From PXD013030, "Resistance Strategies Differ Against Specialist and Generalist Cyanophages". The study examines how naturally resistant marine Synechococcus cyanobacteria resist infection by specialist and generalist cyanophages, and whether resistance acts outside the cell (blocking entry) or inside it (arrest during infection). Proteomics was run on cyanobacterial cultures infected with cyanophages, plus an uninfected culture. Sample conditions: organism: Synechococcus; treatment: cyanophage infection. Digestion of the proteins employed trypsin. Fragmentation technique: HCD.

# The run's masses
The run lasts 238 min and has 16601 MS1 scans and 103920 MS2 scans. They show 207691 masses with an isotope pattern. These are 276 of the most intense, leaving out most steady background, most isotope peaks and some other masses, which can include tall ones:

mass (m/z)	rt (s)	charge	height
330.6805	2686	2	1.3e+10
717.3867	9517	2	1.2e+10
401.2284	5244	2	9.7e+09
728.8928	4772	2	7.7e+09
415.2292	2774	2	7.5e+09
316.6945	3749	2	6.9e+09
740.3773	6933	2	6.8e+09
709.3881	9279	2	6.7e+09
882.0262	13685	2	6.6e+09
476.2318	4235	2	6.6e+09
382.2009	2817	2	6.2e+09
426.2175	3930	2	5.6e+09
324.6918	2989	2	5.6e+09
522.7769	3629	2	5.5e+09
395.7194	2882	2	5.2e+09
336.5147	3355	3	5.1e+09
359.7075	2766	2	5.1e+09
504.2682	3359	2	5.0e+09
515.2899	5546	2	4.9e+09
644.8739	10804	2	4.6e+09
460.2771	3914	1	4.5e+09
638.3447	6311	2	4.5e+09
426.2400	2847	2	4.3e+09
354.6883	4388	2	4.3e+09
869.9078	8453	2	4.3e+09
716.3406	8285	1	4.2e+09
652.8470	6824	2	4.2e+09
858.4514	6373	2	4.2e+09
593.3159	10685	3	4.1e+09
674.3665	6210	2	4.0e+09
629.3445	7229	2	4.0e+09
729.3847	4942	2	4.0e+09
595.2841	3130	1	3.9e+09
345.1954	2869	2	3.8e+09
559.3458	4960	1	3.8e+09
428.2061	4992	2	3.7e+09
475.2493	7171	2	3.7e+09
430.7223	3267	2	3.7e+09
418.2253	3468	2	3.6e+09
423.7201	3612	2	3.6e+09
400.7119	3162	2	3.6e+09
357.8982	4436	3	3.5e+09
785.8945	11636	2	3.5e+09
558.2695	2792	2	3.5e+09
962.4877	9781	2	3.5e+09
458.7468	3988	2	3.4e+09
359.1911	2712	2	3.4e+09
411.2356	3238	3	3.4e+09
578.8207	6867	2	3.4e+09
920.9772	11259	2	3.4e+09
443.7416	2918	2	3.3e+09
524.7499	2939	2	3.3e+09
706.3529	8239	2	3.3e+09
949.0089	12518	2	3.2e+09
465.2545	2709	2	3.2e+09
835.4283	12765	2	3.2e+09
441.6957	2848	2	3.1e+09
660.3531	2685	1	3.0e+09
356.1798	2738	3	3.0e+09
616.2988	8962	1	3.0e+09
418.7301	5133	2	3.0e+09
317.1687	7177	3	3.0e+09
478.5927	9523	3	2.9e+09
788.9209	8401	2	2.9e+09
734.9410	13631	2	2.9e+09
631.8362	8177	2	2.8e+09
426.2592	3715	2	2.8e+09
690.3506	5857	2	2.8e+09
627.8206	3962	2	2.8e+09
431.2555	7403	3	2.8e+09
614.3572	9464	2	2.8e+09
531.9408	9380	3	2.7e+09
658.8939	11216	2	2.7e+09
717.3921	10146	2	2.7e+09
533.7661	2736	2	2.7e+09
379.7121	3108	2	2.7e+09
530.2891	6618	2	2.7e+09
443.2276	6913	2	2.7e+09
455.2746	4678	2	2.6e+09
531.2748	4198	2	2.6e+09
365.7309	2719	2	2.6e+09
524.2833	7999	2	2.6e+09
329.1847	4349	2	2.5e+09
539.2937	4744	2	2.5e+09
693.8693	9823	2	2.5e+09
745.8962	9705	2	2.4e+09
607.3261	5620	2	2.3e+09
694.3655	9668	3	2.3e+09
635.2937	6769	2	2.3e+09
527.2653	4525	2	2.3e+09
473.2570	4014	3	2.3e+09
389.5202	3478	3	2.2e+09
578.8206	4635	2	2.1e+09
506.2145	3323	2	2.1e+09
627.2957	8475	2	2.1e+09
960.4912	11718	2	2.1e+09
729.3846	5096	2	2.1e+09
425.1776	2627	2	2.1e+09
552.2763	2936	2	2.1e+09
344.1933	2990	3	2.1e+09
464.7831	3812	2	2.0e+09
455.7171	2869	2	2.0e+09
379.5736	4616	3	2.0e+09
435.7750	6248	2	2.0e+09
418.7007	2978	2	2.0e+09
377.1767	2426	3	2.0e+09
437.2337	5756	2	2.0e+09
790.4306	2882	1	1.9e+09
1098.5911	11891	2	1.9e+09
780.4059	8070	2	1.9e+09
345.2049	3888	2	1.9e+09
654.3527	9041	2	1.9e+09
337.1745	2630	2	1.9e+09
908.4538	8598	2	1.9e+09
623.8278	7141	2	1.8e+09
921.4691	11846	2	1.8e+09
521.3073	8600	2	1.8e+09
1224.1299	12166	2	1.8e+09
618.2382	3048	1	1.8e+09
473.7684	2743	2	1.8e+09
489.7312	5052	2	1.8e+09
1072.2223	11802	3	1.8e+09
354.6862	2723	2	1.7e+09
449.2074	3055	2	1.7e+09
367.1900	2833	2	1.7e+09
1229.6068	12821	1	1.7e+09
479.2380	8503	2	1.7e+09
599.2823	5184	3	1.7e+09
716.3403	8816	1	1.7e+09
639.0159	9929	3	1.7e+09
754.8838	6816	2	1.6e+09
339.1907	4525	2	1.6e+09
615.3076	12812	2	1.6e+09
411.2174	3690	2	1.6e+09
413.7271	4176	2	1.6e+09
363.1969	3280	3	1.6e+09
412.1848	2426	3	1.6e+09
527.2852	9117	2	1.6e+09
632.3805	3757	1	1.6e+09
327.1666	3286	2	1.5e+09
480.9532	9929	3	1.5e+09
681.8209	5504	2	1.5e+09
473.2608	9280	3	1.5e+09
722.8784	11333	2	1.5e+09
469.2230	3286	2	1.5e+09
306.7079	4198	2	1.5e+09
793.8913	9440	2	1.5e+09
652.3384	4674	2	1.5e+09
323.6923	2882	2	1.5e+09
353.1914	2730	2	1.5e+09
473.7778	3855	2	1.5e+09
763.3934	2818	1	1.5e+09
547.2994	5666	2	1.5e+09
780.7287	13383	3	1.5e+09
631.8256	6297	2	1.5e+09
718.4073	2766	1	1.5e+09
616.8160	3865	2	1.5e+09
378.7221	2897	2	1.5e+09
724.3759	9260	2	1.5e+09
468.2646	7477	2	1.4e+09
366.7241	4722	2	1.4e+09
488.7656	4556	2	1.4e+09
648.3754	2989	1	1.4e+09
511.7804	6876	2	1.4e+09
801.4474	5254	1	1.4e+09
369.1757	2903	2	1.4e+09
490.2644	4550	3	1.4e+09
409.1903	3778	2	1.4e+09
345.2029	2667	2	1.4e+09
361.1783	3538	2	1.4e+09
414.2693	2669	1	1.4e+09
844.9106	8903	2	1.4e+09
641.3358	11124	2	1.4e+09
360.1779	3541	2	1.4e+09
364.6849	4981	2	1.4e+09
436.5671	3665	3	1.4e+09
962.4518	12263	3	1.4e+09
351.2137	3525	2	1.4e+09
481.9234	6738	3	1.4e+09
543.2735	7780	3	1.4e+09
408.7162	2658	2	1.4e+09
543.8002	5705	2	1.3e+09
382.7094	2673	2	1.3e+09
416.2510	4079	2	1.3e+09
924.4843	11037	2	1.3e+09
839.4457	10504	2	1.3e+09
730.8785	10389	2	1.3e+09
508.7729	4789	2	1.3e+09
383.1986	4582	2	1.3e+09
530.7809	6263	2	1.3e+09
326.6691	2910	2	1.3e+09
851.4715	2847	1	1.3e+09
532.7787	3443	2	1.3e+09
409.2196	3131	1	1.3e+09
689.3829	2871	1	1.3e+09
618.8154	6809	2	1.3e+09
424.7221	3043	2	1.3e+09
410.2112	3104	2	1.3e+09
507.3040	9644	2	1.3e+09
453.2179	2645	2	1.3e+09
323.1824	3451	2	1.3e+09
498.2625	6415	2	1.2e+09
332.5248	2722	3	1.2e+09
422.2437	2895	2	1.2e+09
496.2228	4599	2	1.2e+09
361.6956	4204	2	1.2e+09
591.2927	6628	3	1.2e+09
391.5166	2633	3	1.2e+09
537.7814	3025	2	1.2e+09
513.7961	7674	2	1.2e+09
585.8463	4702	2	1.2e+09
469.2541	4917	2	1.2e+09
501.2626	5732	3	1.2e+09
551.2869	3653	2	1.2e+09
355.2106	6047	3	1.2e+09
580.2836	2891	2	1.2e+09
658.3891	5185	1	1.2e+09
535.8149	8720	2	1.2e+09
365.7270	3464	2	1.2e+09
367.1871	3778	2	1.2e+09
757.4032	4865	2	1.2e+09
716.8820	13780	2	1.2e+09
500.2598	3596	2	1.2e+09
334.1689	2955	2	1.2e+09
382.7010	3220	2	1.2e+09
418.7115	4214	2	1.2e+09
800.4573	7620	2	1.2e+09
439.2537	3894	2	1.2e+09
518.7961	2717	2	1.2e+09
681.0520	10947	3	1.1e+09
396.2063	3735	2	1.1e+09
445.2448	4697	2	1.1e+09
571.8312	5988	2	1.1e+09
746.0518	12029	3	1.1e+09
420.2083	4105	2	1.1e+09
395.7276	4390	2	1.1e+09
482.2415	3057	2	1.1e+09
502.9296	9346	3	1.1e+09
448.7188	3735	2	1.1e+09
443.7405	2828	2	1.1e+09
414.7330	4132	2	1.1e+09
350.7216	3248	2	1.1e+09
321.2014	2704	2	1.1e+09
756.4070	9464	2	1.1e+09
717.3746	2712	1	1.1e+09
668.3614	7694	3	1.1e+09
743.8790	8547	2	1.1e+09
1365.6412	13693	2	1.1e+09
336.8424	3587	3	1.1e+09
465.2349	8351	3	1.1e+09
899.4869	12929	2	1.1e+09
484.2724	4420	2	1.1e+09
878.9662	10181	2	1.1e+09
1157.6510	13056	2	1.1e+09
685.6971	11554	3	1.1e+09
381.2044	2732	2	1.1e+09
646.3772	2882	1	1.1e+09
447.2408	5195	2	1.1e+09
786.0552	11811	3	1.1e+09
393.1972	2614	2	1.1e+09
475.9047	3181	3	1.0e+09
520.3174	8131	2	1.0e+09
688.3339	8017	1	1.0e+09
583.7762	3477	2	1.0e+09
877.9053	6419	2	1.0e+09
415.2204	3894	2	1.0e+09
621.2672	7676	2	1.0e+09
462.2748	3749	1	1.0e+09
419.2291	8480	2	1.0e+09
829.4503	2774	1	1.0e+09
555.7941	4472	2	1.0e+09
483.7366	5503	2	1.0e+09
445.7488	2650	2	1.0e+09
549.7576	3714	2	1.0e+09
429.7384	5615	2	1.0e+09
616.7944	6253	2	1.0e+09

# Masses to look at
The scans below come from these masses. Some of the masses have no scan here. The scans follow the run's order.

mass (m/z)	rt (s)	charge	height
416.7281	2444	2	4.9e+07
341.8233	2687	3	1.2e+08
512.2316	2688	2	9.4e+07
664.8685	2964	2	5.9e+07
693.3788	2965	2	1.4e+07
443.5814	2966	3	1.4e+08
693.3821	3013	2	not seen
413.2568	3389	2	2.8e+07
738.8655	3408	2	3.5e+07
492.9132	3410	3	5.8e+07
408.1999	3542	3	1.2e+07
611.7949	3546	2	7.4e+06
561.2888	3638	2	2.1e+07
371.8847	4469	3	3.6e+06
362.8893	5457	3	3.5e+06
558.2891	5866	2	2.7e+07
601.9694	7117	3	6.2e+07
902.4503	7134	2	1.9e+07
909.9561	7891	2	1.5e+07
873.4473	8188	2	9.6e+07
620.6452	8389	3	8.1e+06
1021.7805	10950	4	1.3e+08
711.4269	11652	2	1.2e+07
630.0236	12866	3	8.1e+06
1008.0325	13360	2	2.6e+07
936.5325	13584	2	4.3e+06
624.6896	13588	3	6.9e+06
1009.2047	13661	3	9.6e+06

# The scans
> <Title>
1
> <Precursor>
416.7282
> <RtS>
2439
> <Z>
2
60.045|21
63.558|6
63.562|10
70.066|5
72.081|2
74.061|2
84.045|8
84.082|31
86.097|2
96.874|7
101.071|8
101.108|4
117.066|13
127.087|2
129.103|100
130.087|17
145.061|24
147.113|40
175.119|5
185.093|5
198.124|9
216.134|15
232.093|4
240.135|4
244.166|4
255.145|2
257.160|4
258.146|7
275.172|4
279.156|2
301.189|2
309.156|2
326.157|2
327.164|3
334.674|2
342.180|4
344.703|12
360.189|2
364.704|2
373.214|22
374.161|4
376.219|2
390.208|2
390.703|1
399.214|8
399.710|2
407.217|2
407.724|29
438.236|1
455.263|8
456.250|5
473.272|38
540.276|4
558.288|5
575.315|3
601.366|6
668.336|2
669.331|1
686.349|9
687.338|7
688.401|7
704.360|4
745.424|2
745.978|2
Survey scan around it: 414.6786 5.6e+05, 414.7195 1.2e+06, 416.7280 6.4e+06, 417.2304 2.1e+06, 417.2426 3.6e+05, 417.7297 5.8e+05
Peaks accounted for:
  147.113 y(1) +K
  275.172 y(2) +Q
  376.219 y(3) +T
  473.272 y(4) +P
  601.366 y(5) +K
  301.189 y(5)^2+
  688.401 y(6) +S
  344.703 y(6)^2+
  745.424 y(7) +G
  373.214 y(7)^2+
  145.061 b(2) +SG
  232.093 b(3) +S
  360.189 b(4) +K
  558.288 b(6) +PT
  686.349 b(7) +Q
  129.103 y(1)-H2O
  130.087 y(1)-NH3
  257.160 y(2)-H2O
  258.146 y(2)-NH3
  455.263 y(4)-H2O
  456.250 y(4)-NH3
  364.704 y(7)-NH3^2+
  342.180 b(4)-H2O
  540.276 b(6)-H2O
  668.336 b(7)-H2O
  334.674 b(7)-H2O^2+
  60.045 a(1)
  117.066 a(2)
  407.724 precursor-H2O^2+
  198.124 int. SK-H2O
  216.134 int. SK
  309.156 int. PTQ-H2O
  327.164 int. PTQ
  70.066 P immonium
  74.061 T immonium
  84.045 Q-NH3 immonium
  84.082 K-NH3 immonium
  101.071 Q immonium
  101.108 K immonium
Best match: SGSKPTQK
Match probability: 0.99

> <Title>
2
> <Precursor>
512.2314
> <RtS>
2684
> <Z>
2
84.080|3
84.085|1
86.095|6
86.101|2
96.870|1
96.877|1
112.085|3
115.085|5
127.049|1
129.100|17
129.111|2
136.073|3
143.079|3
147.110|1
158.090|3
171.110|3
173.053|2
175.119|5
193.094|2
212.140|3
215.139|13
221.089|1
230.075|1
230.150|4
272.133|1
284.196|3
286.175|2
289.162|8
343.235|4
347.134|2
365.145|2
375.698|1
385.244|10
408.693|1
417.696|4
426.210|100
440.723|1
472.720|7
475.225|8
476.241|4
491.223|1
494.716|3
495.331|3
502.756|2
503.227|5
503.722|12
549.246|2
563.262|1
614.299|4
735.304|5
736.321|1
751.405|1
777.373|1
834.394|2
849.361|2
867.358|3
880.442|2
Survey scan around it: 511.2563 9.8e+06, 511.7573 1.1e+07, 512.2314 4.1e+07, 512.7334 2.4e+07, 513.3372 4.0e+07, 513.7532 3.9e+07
Peaks accounted for:
  175.119 y(1) +R
  289.162 y(3) +GG
  475.225 y(5) +GE
  426.210 y(8)^2+ +GYR
  173.053 b(2) +GD
  230.075 b(3) +G
  549.246 b(5) +YR
  735.304 b(7) +GE
  158.090 y(1)-NH3
  272.133 y(3)-NH3
  614.299 y(6)-NH3
  777.373 y(7)-NH3
  834.394 y(8)-NH3
  417.696 y(8)-NH3^2+
  503.227 precursor-H2O^2+
  503.722 precursor-NH3^2+
  136.073 Y immonium
Best match: GDGYRGEGGR
Match probability: 0.85

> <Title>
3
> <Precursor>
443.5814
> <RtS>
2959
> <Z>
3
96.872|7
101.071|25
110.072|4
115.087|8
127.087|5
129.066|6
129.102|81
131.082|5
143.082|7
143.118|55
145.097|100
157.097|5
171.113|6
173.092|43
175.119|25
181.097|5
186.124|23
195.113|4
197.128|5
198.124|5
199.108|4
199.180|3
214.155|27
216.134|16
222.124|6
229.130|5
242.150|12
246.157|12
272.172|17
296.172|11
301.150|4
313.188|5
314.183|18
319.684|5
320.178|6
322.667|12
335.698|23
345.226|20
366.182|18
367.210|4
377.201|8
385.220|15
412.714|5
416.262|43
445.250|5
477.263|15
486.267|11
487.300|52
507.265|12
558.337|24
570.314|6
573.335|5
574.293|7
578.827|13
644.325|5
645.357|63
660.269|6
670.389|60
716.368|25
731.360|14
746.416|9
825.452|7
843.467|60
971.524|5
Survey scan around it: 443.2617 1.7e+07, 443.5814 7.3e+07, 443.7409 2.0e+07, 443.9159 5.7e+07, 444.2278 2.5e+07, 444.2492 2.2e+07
Peaks accounted for:
  175.119 y(1) +R
  246.157 y(2) +A
  345.226 y(3) +V
  416.262 y(4) +A
  487.300 y(5) +A
  558.337 y(6) +A
  746.416 y(8) +TS
  843.467 y(9) +P
  971.524 y(10) +Q
  367.210 y(11)^3+ +K
  578.827 y(12)^2+ +G
  173.092 b(2) +TA
  486.267 b(5) +GKQ
  229.130 y(2)-NH3
  314.183 y(7)-H2O^2+
  825.452 y(9)-H2O
  477.263 y(10)-H2O^2+
  570.314 y(12)-NH3^2+
  377.201 b(8)-H2O^2+
  412.714 b(9)-H2O^2+
  145.097 a(2)
  115.087 int. AA-CO
  129.066 int. AG
  143.082 int. AA
  143.118 int. AV-CO
  171.113 int. AV
  181.097 int. PT-H2O
  186.124 int. GK
  199.108 int. PT
  242.150 int. AAV
  301.150 int. SAAA
  313.188 int. AAAV
  385.220 int. AGKQ
  101.071 Q immonium
Best match: TAGKQPTSAAAVAR
Match probability: 0.99

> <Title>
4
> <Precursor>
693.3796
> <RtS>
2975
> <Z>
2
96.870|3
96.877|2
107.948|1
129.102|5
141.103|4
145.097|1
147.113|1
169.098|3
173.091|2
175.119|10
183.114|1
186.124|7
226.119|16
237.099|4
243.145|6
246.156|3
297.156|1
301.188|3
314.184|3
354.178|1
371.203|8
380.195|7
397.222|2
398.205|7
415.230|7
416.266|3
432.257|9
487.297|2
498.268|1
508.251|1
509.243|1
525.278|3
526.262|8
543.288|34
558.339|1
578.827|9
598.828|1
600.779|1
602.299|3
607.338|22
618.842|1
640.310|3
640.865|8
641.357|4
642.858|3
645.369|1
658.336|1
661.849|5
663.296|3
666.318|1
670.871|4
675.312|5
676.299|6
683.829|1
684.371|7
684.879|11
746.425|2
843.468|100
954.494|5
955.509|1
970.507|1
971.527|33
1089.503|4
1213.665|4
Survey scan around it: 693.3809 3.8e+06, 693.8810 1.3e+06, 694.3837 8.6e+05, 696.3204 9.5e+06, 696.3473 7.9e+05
Compared with scan 3, the neutral mass is about 57.02 Da heavier. The peaks in common include that scan's y(1), y(2), y(4), y(5), y(6), y(8), y(9) and y(10). Shifted by that mass, divided by the ion's charge: that scan's b(5) to 543.288, y(12)^2+ to 607.338.
Peaks accounted for:
  175.119 y(1) +R
  246.156 y(2) +A
  416.266 y(4) +AV
  487.297 y(5) +A
  558.339 y(6) +A
  645.369 y(7) +S
  746.425 y(8) +T
  843.468 y(9) +P
  971.527 y(10) +Q
  578.827 y(11)^2+ +K(cam)
  1213.665 y(12) +G
  607.338 y(12)^2+
  642.858 y(13)^2+ +A
  173.091 b(2) +TA
  415.230 b(4) +GK(cam)
  543.288 b(5) +Q
  371.203 b(7)^2+ +PT
  970.507 b(10) +SAA
  314.184 y(7)-H2O^2+
  954.494 y(10)-NH3
  598.828 y(12)-NH3^2+
  397.222 b(4)-H2O
  398.205 b(4)-NH3
  525.278 b(5)-H2O
  526.262 b(5)-NH3
  145.097 a(2)
  684.371 precursor-H2O^2+
  226.119 int. QP
  243.145 int. GK(cam)
  684.879 precursor-H2O^2+ iso1
Best match: TAGK(cam)QPTSAAAVAR
Match probability: 0.90

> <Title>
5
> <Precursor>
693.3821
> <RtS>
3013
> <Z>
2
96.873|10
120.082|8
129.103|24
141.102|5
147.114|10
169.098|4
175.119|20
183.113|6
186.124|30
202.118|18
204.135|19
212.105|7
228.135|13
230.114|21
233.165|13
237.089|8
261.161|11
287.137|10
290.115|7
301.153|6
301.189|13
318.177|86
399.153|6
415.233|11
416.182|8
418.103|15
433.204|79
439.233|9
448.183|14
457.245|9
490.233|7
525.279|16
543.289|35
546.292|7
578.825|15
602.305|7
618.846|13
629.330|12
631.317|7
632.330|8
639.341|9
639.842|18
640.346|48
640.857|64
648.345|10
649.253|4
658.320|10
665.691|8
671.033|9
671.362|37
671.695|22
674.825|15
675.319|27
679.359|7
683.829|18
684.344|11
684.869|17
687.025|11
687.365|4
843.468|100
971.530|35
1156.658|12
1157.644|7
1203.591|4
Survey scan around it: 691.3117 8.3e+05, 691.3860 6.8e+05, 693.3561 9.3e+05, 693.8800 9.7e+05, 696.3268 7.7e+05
Peaks accounted for: nothing assigned
Best match: no peptide assigned

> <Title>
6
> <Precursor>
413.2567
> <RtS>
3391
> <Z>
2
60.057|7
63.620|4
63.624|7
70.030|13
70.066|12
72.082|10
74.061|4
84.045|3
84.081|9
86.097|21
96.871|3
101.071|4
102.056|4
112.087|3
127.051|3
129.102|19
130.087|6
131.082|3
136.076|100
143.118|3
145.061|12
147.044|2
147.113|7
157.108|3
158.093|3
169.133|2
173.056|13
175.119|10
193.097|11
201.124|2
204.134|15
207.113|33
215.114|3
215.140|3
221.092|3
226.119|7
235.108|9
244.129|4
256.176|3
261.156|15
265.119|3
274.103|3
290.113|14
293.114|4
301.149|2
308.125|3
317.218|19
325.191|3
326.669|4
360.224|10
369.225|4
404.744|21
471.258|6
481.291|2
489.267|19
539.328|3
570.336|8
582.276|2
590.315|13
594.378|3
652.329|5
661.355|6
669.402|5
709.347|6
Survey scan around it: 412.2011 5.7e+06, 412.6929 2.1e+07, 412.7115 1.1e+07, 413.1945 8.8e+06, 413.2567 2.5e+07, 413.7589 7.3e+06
Peaks accounted for:
  175.119 y(1) +R
  570.336 y(6)
  669.402 y(7) +V
  256.176 b(2) +RV
  594.378 b(6)
  157.108 y(1)-H2O
  158.093 y(1)-NH3
  215.114 y(2)-NH3
  404.744 precursor-NH3^2+
  70.066 P immonium
  72.082 V immonium
  86.097 L/I immonium
  112.087 R-NH3 immonium
Best match: RVLAPGGR
Match probability: 0.95

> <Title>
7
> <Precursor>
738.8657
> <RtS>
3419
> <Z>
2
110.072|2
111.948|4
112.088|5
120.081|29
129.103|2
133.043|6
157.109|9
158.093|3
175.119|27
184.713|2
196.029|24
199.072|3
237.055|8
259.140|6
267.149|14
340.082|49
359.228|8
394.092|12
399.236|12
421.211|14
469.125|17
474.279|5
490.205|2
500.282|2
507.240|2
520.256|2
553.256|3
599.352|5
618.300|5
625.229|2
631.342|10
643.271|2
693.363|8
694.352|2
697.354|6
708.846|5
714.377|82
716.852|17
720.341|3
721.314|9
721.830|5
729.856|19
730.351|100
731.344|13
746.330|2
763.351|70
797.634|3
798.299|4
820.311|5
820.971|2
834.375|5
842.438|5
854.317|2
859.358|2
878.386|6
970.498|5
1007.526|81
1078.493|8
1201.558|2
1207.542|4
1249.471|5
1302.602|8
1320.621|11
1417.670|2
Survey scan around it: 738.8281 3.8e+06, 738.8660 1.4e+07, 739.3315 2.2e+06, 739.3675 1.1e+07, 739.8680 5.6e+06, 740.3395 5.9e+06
Peaks accounted for:
  175.119 y(1) +R
  507.240 y(4) +C(cam)AT
  763.351 y(6) +QQ
  878.386 y(7) +D
  1078.493 y(9) +TV
  1207.542 y(10) +E
  1320.621 y(11) +L
  399.236 b(3) +RLE
  500.282 b(4) +T
  599.352 b(5) +V
  714.377 b(6) +D
  842.438 b(7) +Q
  970.498 b(8) +Q
  1201.558 b(10) +C(cam)A
  1302.602 b(11) +T
  157.109 y(1)-H2O
  158.093 y(1)-NH3
  259.140 y(2)-NH3
  490.205 y(4)-NH3
  746.330 y(6)-NH3
  697.354 b(6)-NH3
  729.856 precursor-H2O^2+
  730.351 precursor-NH3^2+
  112.088 R-NH3 immonium
  133.043 C(cam) immonium
Best match: RLETVDQQC(cam)ATR
Match probability: 0.99

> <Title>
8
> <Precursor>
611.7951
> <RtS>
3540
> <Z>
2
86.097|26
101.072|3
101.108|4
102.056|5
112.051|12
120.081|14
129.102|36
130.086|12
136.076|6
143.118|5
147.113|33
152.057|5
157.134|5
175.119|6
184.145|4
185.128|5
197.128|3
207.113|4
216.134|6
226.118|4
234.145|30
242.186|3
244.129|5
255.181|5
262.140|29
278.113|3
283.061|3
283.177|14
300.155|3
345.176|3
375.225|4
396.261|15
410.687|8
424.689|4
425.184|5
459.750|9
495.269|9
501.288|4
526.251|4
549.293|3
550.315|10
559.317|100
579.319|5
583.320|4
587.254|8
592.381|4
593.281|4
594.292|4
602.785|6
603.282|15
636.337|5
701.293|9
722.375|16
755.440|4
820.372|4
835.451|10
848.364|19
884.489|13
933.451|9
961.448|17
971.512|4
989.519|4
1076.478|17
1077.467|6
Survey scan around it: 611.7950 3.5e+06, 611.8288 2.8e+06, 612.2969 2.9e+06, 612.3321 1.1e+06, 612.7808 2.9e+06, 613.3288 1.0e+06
Peaks accounted for:
  147.113 y(1) +K
  262.140 y(2) +D
  375.225 y(3) +I
  636.337 y(5) +NF
  587.254 b(5)
  701.293 b(6) +N
  848.364 b(7) +F
  424.689 b(7)^2+
  961.448 b(8) +I
  1076.478 b(9) +D
  129.102 y(1)-H2O
  130.086 y(1)-NH3
  244.129 y(2)-H2O
  820.372 a(7)
  933.451 a(8)
  602.785 precursor-H2O^2+
  603.282 precursor-NH3^2+
  86.097 L/I immonium
  101.108 K immonium
  120.081 F immonium
Best match: SNRNDNFIDK
Match probability: 0.99

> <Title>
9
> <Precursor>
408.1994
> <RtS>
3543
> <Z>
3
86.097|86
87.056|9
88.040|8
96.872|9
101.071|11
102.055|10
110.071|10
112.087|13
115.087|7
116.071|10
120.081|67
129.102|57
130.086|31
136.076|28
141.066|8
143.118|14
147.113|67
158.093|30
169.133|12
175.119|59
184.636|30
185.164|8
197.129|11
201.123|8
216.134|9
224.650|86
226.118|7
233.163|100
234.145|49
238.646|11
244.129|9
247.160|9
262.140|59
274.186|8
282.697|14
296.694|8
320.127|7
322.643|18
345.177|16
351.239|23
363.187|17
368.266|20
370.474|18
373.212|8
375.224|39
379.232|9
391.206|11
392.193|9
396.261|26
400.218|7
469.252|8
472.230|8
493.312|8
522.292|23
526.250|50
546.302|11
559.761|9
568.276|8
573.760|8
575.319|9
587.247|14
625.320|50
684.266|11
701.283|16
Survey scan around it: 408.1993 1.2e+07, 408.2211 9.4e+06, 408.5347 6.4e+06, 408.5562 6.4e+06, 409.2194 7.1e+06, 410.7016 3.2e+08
The same neutral mass as scan 8, in a different charge state and at about the same time. Shared peaks include that scan's b(5), y(1), y(2) and y(3).
Peaks accounted for:
  147.113 y(1) +K
  262.140 y(2) +D
  375.224 y(3) +I
  522.292 y(4) +F
  568.276 y(9)^2+
  472.230 b(4)
  587.247 b(5) +D
  129.102 y(1)-H2O
  130.086 y(1)-NH3
  244.129 y(2)-H2O
  559.761 y(9)-NH3^2+
  684.266 b(6)-NH3
  86.097 L/I immonium
  87.056 N immonium
  88.040 D immonium
  112.087 R-NH3 immonium
  120.081 F immonium
Best match: SNRNDNFIDK
Match probability: 0.99

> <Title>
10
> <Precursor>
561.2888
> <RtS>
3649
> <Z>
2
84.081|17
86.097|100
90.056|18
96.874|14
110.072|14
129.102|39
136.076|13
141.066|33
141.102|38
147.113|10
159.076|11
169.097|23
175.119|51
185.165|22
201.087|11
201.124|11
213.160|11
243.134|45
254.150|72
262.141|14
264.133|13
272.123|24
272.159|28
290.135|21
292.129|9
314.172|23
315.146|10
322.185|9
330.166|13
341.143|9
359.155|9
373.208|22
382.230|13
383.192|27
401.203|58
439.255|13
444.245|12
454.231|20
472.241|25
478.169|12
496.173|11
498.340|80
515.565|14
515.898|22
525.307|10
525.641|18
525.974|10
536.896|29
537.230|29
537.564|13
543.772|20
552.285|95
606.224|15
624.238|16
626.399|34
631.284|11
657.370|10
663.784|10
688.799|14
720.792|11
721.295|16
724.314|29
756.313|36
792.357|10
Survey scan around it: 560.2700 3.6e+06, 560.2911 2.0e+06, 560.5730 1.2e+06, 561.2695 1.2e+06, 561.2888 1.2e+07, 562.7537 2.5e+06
Peaks accounted for:
  175.119 y(1) +R
  498.340 y(4) +PLL
  626.399 y(5) +Q
  382.230 y(6)^2+ +H
  439.255 y(7)^2+ +N
  496.173 b(4)
  624.238 b(5) +Q
  721.295 b(6) +P
  478.169 b(4)-H2O
  606.224 b(5)-H2O
  552.285 precursor-H2O^2+
  86.097 L/I immonium
  110.072 H immonium
Best match: EDNHQPLLR
Match probability: 0.99

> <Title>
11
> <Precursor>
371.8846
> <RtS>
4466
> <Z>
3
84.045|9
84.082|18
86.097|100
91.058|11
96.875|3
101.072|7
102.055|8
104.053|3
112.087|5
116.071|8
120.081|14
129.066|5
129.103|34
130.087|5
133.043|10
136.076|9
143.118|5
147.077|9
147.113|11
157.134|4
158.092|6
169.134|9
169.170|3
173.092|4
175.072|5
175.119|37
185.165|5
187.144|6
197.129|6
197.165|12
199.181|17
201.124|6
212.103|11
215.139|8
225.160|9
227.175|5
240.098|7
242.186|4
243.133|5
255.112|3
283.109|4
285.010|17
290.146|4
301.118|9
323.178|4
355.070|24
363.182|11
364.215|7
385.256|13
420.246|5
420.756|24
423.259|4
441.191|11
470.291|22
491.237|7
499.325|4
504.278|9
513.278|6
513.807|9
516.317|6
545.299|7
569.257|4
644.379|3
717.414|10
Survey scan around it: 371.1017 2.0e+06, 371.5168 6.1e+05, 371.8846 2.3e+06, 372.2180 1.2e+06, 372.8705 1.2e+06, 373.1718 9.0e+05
Peaks accounted for:
  175.119 y(1) +R
  290.146 y(2) +D
  364.215 y(6)^2+
  420.756 y(7)^2+ +L
  470.291 y(8)^2+ +V
  513.807 y(9)^2+ +S
  175.072 b(2) +SS
  158.092 y(1)-NH3
  147.077 a(2)
  86.097 L/I immonium
  112.087 R-NH3 immonium
Best match: SSVLLARPDR
Match probability: 0.99

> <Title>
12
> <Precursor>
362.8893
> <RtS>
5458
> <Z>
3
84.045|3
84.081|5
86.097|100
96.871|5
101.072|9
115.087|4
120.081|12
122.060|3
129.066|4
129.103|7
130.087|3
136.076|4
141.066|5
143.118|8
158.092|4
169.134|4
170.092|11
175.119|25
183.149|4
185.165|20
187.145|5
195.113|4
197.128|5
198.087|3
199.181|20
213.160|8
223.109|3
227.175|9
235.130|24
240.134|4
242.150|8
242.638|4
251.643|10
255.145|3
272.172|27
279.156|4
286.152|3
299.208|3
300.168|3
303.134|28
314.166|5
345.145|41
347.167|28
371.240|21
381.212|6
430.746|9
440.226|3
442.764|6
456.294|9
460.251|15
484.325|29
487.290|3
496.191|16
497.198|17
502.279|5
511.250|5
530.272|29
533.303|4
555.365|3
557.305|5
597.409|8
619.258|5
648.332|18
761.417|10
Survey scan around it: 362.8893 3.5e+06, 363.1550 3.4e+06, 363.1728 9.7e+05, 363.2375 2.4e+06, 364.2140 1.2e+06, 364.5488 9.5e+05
Peaks accounted for:
  533.303 y(4)
  648.332 y(5) +D
  761.417 y(6) +I
  381.212 y(6)^2+
  430.746 y(7)^2+ +V
  487.290 y(8)^2+ +L
  227.175 b(2) +LL
  129.103 y(1)-H2O
  130.087 y(1)-NH3
  199.181 a(2)
  84.045 E-H2O immonium
  84.081 K-NH3 immonium
  86.097 L/I immonium
Best match: LLVIDTERK
Match probability: 0.99

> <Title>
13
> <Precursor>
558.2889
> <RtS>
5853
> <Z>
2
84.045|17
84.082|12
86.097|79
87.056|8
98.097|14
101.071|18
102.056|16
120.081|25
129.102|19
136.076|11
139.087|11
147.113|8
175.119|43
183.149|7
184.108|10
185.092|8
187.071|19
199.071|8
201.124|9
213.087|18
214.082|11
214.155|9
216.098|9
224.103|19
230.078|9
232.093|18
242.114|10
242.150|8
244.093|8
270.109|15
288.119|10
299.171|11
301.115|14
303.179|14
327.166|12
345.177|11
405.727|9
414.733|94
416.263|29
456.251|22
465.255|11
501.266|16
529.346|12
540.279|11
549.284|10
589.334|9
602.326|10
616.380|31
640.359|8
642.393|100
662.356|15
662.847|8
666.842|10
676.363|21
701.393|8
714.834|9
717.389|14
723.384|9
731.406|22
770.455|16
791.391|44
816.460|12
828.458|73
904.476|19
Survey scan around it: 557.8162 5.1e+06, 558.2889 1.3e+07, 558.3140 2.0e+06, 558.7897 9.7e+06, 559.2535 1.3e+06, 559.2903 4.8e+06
Peaks accounted for:
  175.119 y(1) +R
  303.179 y(2) +Q
  416.263 y(3) +L
  529.346 y(4) +I
  616.380 y(5) +S
  731.406 y(6) +D
  828.458 y(7) +P
  414.733 y(7)^2+
  465.255 y(8)^2+ +T
  187.071 b(2) +EG
  288.119 b(3) +T
  405.727 y(7)-H2O^2+
  456.251 y(8)-H2O^2+
  270.109 b(3)-H2O
  102.056 a(1)
  549.284 precursor-H2O^2+
  185.092 int. PD-CO
  201.124 int. SI
  213.087 int. PD
  214.155 int. LQ-CO
  242.150 int. LQ
  84.045 E-H2O immonium
  86.097 L/I immonium
  101.071 Q immonium
Best match: EGTPDSILQR
Match probability: 0.99

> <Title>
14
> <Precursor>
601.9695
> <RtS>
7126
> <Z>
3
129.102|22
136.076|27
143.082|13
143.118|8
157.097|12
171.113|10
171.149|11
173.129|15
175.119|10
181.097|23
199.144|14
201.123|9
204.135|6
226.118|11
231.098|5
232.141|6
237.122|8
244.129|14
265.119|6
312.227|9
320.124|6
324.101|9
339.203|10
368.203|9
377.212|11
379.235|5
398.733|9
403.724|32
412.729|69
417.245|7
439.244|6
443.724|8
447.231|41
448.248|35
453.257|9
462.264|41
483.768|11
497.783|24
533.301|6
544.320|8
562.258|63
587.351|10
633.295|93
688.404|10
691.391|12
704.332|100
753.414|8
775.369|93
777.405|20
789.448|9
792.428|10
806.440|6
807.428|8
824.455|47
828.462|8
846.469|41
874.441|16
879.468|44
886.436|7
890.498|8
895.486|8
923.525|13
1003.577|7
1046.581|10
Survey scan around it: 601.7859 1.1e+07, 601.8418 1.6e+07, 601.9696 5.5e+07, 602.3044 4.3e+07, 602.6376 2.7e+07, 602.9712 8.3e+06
Peaks accounted for:
  175.119 y(1) +R
  232.141 y(2) +G
  447.231 y(4) +SQ
  562.258 y(5) +D
  633.295 y(6) +A
  704.332 y(7) +A
  775.369 y(8) +A
  874.441 y(9) +V
Best match: (ac)-M(ox)KTPLTEAVAAADSQGR
Match probability: 0.90
Not ruled out: M(ox)K(ac)TPLTEAVAAADSQGR 0.05
The doubt is over which residue is modified.
Looks chimeric with: GVSLGTTGIGGVGK (2+, m/z 601.84): b(2) 157.097, y(2) 204.135, b(3) 244.129, y(5) 417.245, y(7) 587.351, y(9) 789.448, y(10) 846.469, y(12) 1046.581

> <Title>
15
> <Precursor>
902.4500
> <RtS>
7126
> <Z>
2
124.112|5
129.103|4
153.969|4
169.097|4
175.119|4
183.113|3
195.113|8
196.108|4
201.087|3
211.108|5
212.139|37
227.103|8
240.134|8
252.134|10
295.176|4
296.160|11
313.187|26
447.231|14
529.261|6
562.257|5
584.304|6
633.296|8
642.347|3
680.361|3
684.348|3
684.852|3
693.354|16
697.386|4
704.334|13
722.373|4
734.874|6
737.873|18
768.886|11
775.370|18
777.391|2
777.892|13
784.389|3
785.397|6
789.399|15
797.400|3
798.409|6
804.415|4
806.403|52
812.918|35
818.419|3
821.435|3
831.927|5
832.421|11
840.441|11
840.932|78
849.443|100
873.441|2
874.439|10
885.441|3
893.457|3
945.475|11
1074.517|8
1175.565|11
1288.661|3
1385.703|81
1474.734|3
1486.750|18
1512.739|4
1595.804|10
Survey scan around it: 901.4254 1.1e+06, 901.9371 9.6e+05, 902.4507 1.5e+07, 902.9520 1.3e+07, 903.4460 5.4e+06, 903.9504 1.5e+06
The same neutral mass as scan 14, at another charge and at about the same time. Recurring here: scan 14's y(1), y(4), y(5), y(6), y(7), y(8) and y(9).
Peaks accounted for:
  175.119 y(1) +R
  447.231 y(4) +SQG
  562.257 y(5) +D
  633.296 y(6) +A
  704.334 y(7) +A
  775.370 y(8) +A
  874.439 y(9) +V
  945.475 y(10) +A
  1074.517 y(11) +E
  1175.565 y(12) +T
  1288.661 y(13) +L
  1385.703 y(14) +P
  693.354 y(14)^2+
  1486.750 y(15) +T
  684.348 y(14)-H2O^2+
  734.874 y(15)-H2O^2+
  313.187 int. AVAA
  684.852 y(14)-H2O^2+ iso1
Best match: (ac)-M(ox)KTPLTEAVAAADSQGR
Match probability: 0.99

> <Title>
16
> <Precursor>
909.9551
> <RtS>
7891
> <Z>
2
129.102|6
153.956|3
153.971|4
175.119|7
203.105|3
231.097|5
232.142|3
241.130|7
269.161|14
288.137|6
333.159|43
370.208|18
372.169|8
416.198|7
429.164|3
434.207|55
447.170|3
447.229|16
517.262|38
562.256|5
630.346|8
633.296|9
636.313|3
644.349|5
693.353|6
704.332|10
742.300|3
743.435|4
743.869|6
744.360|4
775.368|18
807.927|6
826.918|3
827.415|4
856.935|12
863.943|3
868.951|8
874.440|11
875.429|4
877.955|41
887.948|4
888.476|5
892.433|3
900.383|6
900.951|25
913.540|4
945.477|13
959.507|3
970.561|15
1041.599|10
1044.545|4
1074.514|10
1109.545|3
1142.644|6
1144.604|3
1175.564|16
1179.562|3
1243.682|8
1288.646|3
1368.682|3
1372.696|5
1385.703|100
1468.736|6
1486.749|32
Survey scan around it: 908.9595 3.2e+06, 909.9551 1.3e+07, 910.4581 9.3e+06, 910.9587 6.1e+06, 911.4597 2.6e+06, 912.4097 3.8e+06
Against scan 14, the neutral mass is about 15.01 Da heavier. Shared peaks include scan 14's y(1), y(2), y(4), y(5), y(6), y(7) and y(8).
Peaks accounted for:
  175.119 y(1) +R
  232.142 y(2) +G
  447.229 y(4) +SQ
  562.256 y(5) +D
  633.296 y(6) +A
  704.332 y(7) +A
  775.368 y(8) +A
  1074.514 y(11) +EAV
  1175.564 y(12) +T
  1288.646 y(13) +L
  1385.703 y(14) +P
  693.353 y(14)^2+
  1486.749 y(15) +T
  743.869 y(15)^2+
  807.927 y(16)^2+ +K
  333.159 b(2) +(cam)-M(ox)K
  434.207 b(3) +T
  644.349 b(5) +PL
  874.440 b(7) +TE
  945.477 b(8) +A
  1044.545 b(9) +V
  1372.696 b(13)
  636.313 y(13)-NH3^2+
  1368.682 y(14)-NH3
  1468.736 y(15)-H2O
  269.161 b(2)-CH4SO
  370.208 b(3)-CH4SO
  416.198 b(3)-H2O
  877.955 precursor-CH4SO^2+
  900.951 precursor-H2O^2+
  231.097 int. TE
Best match: (cam)-M(ox)KTPLTEAVAAADSQGR
Match probability: 0.85
Not ruled out: M(ox)K(cam)TPLTEAVAAADSQGR 0.05
The doubt is over which residue is modified.

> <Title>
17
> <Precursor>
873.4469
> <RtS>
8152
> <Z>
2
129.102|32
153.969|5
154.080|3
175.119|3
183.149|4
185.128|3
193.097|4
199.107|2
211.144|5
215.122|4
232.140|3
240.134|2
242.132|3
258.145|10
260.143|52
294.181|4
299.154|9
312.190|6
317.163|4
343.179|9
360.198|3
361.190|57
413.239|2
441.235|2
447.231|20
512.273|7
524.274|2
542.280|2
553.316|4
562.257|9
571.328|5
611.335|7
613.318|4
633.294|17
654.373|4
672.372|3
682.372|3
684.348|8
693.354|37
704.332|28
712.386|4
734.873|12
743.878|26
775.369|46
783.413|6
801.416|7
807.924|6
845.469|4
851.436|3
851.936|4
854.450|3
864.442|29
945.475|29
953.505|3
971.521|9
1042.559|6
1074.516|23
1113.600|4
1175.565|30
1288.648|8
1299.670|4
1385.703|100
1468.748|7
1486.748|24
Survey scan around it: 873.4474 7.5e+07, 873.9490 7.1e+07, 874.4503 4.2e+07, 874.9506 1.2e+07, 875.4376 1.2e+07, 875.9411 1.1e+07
Against scan 16, the neutral mass is about 73.02 Da lighter. The peaks in common include scan 16's y(11), y(12), y(13), y(14), y(14)^2+, y(15), y(15)^2+ and y(16)^2+. Moved by the same mass: that scan's b(2) to 260.143, b(3) to 361.190, b(5) to 571.328, b(7) to 801.416, b(9) to 971.521.
Peaks accounted for:
  175.119 y(1) +R
  232.140 y(2) +G
  360.198 y(3) +Q
  447.231 y(4) +S
  562.257 y(5) +D
  633.294 y(6) +A
  704.332 y(7) +A
  775.369 y(8) +A
  945.475 y(10) +AV
  1074.516 y(11) +E
  1175.565 y(12) +T
  1288.648 y(13) +L
  1385.703 y(14) +P
  693.354 y(14)^2+
  1486.748 y(15) +T
  743.878 y(15)^2+
  807.924 y(16)^2+ +K
  260.143 b(2) +MK
  361.190 b(3) +T
  571.328 b(5) +PL
  672.372 b(6) +T
  801.416 b(7) +E
  971.521 b(9) +AV
  1042.559 b(10) +A
  1113.600 b(11) +A
  1299.670 b(13) +AD
  684.348 y(14)-H2O^2+
  1468.748 y(15)-H2O
  734.873 y(15)-H2O^2+
  242.132 b(2)-H2O
  343.179 b(3)-H2O
  553.316 b(5)-H2O
  783.413 b(7)-H2O
  854.450 b(8)-H2O
  953.505 b(9)-H2O
  864.442 precursor-H2O^2+
  183.149 int. PL-CO
  199.107 int. TP
  211.144 int. PL
  294.181 int. TPL-H2O
  312.190 int. TPL
  413.239 int. TPLT
  441.235 int. PLTE
  512.273 int. PLTEA
  611.335 int. PLTEAV
Best match: MKTPLTEAVAAADSQGR
Match probability: 0.99

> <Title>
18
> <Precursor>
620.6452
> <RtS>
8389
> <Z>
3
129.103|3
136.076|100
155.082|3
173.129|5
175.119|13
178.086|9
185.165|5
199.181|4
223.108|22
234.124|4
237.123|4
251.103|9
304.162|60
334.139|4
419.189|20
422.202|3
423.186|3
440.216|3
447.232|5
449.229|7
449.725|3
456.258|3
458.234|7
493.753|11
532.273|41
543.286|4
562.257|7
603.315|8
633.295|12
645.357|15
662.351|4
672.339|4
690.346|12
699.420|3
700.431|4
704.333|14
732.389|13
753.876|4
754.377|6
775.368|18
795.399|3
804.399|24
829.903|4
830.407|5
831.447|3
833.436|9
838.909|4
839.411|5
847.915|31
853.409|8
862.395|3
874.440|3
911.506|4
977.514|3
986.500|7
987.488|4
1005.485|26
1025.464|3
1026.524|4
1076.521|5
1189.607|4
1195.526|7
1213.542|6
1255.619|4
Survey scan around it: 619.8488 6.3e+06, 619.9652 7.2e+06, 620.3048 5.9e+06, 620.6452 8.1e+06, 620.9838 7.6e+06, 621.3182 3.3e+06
Against scan 17, this peptide measures about 114.03 Da heavier. The peaks in common include scan 17's y(1), y(4), y(5), y(6), y(7) and y(8).
Peaks accounted for:
  175.119 y(1) +R
  447.232 y(4) +SQG
  562.257 y(5) +D
  633.295 y(6) +A
  704.333 y(7) +A
  775.368 y(8) +A
  874.440 y(9) +V
  458.234 b(7)^2+
  986.500 b(8) +A
  493.753 b(8)^2+
  543.286 b(9)^2+ +V
  449.229 b(7)-H2O^2+
Best match: MK(glut)TPLTEAVAAADSQGR
Match probability: 0.60

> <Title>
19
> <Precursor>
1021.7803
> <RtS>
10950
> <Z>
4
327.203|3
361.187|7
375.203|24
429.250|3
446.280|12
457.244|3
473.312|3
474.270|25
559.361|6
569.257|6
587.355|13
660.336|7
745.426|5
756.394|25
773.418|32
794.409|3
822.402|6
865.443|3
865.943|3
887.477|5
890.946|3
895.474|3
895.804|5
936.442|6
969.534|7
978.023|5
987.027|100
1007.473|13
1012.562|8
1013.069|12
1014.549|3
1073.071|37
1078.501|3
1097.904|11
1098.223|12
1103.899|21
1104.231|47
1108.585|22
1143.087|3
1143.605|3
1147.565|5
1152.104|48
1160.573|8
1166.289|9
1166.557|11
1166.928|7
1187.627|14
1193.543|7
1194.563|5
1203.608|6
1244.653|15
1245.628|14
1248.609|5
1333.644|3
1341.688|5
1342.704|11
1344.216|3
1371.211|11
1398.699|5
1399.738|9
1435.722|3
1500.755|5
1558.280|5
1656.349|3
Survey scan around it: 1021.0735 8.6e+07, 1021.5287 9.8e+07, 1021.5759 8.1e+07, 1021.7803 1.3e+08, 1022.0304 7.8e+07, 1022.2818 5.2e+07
Peaks accounted for:
  473.312 y(4)
  1245.628 y(23)^2+
  1500.755 y(28)^2+
  1558.280 y(29)^2+ +D
  1656.349 y(31)^2+ +PV
  1147.565 y(32)^3+ +E
  375.203 b(3) +IFN
  474.270 b(4) +V
  587.355 b(5) +L
  773.418 b(7) +GE
  969.534 b(9) +PV
  1341.688 b(12) +DEQ
  1398.699 b(13) +G
  1014.549 y(18)-H2O^2+
  457.244 b(4)-NH3
  756.394 b(7)-NH3
  559.361 a(5)
  745.426 a(7)
  327.203 int. NVL
  361.187 int. FNV
  569.257 int. PVDEQ
Best match: IFNVLGEPVDEQGPVNASATAPIH(ox)RDAPNLTELETKPK
Match probability: 0.15
Not ruled out: IFNVLGEPVDEQGPVNASATAP(ox)IHRDAPNLTELETKPK 0.05; IFNVLGEPVDEQGPVNASATAPIHRDAP(ox)NLTELETKPK 0.05
The doubt is over which residue is modified.

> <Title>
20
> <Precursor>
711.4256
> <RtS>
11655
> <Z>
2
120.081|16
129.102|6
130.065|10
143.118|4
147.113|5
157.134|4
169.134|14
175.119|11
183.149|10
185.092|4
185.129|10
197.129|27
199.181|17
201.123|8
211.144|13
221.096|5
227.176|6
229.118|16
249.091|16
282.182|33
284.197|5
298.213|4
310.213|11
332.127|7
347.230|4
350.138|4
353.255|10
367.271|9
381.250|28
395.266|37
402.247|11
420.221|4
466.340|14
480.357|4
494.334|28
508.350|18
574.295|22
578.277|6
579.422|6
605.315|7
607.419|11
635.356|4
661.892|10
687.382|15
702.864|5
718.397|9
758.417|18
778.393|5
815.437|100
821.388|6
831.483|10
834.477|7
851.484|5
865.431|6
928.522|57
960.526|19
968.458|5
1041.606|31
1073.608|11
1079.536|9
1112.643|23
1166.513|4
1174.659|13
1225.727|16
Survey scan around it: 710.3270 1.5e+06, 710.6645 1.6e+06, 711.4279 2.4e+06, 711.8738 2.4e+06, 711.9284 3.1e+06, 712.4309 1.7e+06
Peaks accounted for:
  175.119 y(1) +R
  402.247 y(3) +QV
  574.295 y(5) +GD
  687.382 y(6) +L
  758.417 y(7) +A
  815.437 y(8) +G
  928.522 y(9) +I
  1041.606 y(10) +L
  1112.643 y(11) +A
  1225.727 y(12) +L
  661.892 y(13)^2+ +P
  197.129 b(2) +VP
  310.213 b(3) +L
  381.250 b(4) +A
  494.334 b(5) +L
  607.419 b(6) +I
  169.134 a(2)
  353.255 a(4)
  466.340 a(5)
  579.422 a(6)
  157.134 int. LA-CO
  183.149 int. PL-CO
  185.129 int. LA
  199.181 int. LI-CO
  211.144 int. PL
  227.176 int. LI
  282.182 int. PLA
  284.197 int. LIG
  298.213 int. LAL
  395.266 int. PLAL
  508.350 int. PLALI
Best match: VPLALIGALGDQVR
Match probability: 0.99

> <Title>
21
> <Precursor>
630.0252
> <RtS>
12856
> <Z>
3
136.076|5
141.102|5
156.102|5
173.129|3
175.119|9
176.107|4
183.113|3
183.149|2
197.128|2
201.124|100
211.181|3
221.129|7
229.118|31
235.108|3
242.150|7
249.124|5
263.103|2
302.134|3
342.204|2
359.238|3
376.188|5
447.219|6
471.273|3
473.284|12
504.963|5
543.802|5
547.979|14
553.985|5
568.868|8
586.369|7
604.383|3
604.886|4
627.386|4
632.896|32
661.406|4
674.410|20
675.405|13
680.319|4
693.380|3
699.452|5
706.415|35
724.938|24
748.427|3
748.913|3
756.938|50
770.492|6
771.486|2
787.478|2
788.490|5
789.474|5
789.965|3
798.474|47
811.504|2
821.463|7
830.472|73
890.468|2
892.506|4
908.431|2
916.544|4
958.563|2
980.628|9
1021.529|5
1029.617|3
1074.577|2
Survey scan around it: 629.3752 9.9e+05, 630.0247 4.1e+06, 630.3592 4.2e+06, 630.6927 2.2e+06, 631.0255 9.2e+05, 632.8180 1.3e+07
Peaks accounted for:
  175.119 y(1) +R
  359.238 y(3) +AL
  473.284 y(4) +N
  586.369 y(5) +L
  699.452 y(6) +L
  770.492 y(7) +A
  980.628 y(9) +PI
  568.868 y(10)^2+ +R
  604.383 y(11)^2+ +A
  632.896 y(12)^2+ +G
  706.415 y(13)^2+ +M(ox)
  756.938 y(14)^2+ +T
  504.963 y(14)^3+
  830.472 y(15)^2+ +F
  553.985 y(15)^3+
  229.118 b(2) +DI
  376.188 b(3) +F
  908.431 b(8)
  724.938 y(14)-CH4SO^2+
  748.427 y(14)-NH3^2+
  798.474 y(15)-CH4SO^2+
  821.463 y(15)-H2O^2+
  201.124 a(2)
  221.129 int. FT-CO
  249.124 int. FT
  604.886 y(11)^2+ iso1
Best match: DIFTM(ox)GARPIALLNALR
Match probability: 0.90

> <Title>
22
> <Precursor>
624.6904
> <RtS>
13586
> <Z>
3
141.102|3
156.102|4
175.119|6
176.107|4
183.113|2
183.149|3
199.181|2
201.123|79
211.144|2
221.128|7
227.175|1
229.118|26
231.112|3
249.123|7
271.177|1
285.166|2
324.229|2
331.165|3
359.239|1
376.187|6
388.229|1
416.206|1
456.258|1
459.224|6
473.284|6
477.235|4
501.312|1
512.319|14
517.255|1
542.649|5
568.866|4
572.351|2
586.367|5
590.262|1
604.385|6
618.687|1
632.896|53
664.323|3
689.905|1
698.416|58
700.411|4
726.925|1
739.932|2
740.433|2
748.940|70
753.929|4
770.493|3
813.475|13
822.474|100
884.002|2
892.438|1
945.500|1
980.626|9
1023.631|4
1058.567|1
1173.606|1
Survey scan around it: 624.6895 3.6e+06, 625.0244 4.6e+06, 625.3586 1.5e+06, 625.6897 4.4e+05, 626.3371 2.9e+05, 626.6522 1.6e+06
Relative to scan 21, the neutral mass is about 16.00 Da lighter. Recurring here: scan 21's y(3), y(4), y(5), y(7), y(9), y(10)^2+, y(11)^2+ and y(12)^2+. Shifted by that mass, divided by the ion's charge: that scan's b(8) to 892.438, y(13)^2+ to 698.416, y(14)^2+ to 748.940, y(15)^2+ to 822.474.
Peaks accounted for:
  175.119 y(1) +R
  359.239 y(3) +AL
  473.284 y(4) +N
  586.367 y(5) +L
  770.493 y(7) +AL
  980.626 y(9) +PI
  568.866 y(10)^2+ +R
  604.385 y(11)^2+ +A
  632.896 y(12)^2+ +G
  698.416 y(13)^2+ +M
  748.940 y(14)^2+ +T
  822.474 y(15)^2+ +F
  229.118 b(2) +DI
  376.187 b(3) +F
  477.235 b(4) +T
  892.438 b(8)
  1173.606 b(11) +PIA
  271.177 y(2)-NH3
  456.258 y(4)-NH3
  689.905 y(13)-NH3^2+
  739.932 y(14)-H2O^2+
  740.433 y(14)-NH3^2+
  813.475 y(15)-H2O^2+
  459.224 b(4)-H2O
  590.262 b(5)-H2O
  201.123 a(2)
  618.687 precursor-H2O^3+
  183.149 int. PI-CO
  199.181 int. LL-CO
  211.144 int. PI
  221.128 int. FT-CO
  227.175 int. LL
  231.112 int. FT-H2O
  249.123 int. FT
  285.166 int. GAR
  416.206 int. MGAR
Best match: DIFTMGARPIALLNALR
Match probability: 0.99

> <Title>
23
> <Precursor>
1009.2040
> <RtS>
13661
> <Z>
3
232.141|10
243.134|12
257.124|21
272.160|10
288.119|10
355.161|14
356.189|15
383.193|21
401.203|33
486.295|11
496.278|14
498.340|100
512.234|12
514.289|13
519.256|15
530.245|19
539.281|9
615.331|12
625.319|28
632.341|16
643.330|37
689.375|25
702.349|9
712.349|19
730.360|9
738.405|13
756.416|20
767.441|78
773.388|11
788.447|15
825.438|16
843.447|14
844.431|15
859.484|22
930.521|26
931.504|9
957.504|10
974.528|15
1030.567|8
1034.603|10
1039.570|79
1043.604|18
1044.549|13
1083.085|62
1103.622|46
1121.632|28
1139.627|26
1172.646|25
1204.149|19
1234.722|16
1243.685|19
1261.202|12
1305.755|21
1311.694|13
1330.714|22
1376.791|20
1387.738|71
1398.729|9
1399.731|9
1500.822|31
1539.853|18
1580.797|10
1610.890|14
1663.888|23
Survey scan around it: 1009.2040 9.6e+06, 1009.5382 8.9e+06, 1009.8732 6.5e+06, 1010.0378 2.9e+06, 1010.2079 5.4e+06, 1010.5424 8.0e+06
Peaks accounted for:
  498.340 y(4)
  767.441 y(7) +GPD
  1139.627 y(10) +M(cam)AI
  272.160 b(3) +IGT
  401.203 b(4) +E
  514.289 b(5) +L
  643.330 b(6) +E
  756.416 b(7) +L
  843.447 b(8) +S
  1083.085 y(20)-H2O^2+
  383.193 b(4)-H2O
  496.278 b(5)-H2O
  625.319 b(6)-H2O
  738.405 b(7)-H2O
  825.438 b(8)-H2O
  486.295 a(5)
  615.331 a(6)
  288.119 int. GTE
  355.161 int. PEQ
  539.281 int. PEQLA
  702.349 int. PEQLAY
Best match: IGTELELSPEQLAYAALSM(cam)AIGPDPLLR
Match probability: 0.30
Not ruled out: IGTELELSPEQLAYAALSMAIGPD(cam)PLLR 0.10
The doubt is over which residue is modified.

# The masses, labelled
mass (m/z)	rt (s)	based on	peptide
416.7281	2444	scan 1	SGSKPTQK
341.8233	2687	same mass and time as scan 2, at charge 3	GDGYRGEGGR
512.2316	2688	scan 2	GDGYRGEGGR
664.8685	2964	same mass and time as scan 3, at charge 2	TAGKQPTSAAAVAR
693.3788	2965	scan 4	TAGK(cam)QPTSAAAVAR
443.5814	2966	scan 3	TAGKQPTSAAAVAR
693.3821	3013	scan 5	unknown
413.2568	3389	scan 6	RVLAPGGR
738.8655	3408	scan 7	RLETVDQQC(cam)ATR
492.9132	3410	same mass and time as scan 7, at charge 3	RLETVDQQC(cam)ATR
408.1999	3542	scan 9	SNRNDNFIDK
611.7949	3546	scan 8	SNRNDNFIDK
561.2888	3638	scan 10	EDNHQPLLR
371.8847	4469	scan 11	SSVLLARPDR
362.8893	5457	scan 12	LLVIDTERK
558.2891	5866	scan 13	EGTPDSILQR
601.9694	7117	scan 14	(ac)-M(ox)KTPLTEAVAAADSQGR (site uncertain)
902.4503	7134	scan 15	(ac)-M(ox)KTPLTEAVAAADSQGR
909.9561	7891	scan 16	(cam)-M(ox)KTPLTEAVAAADSQGR (site uncertain)
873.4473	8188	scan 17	MKTPLTEAVAAADSQGR
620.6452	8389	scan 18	MK(glut)TPLTEAVAAADSQGR (uncertain)
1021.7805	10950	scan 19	IFNVLGEPVDEQGPVNASATAPIH(ox)RDAPNLTELETKPK (only a guess)
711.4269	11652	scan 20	VPLALIGALGDQVR
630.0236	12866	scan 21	DIFTM(ox)GARPIALLNALR
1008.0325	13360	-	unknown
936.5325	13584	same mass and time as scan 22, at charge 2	DIFTMGARPIALLNALR
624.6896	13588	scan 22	DIFTMGARPIALLNALR
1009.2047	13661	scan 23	IGTELELSPEQLAYAALSM(cam)AIGPDPLLR (only a guess)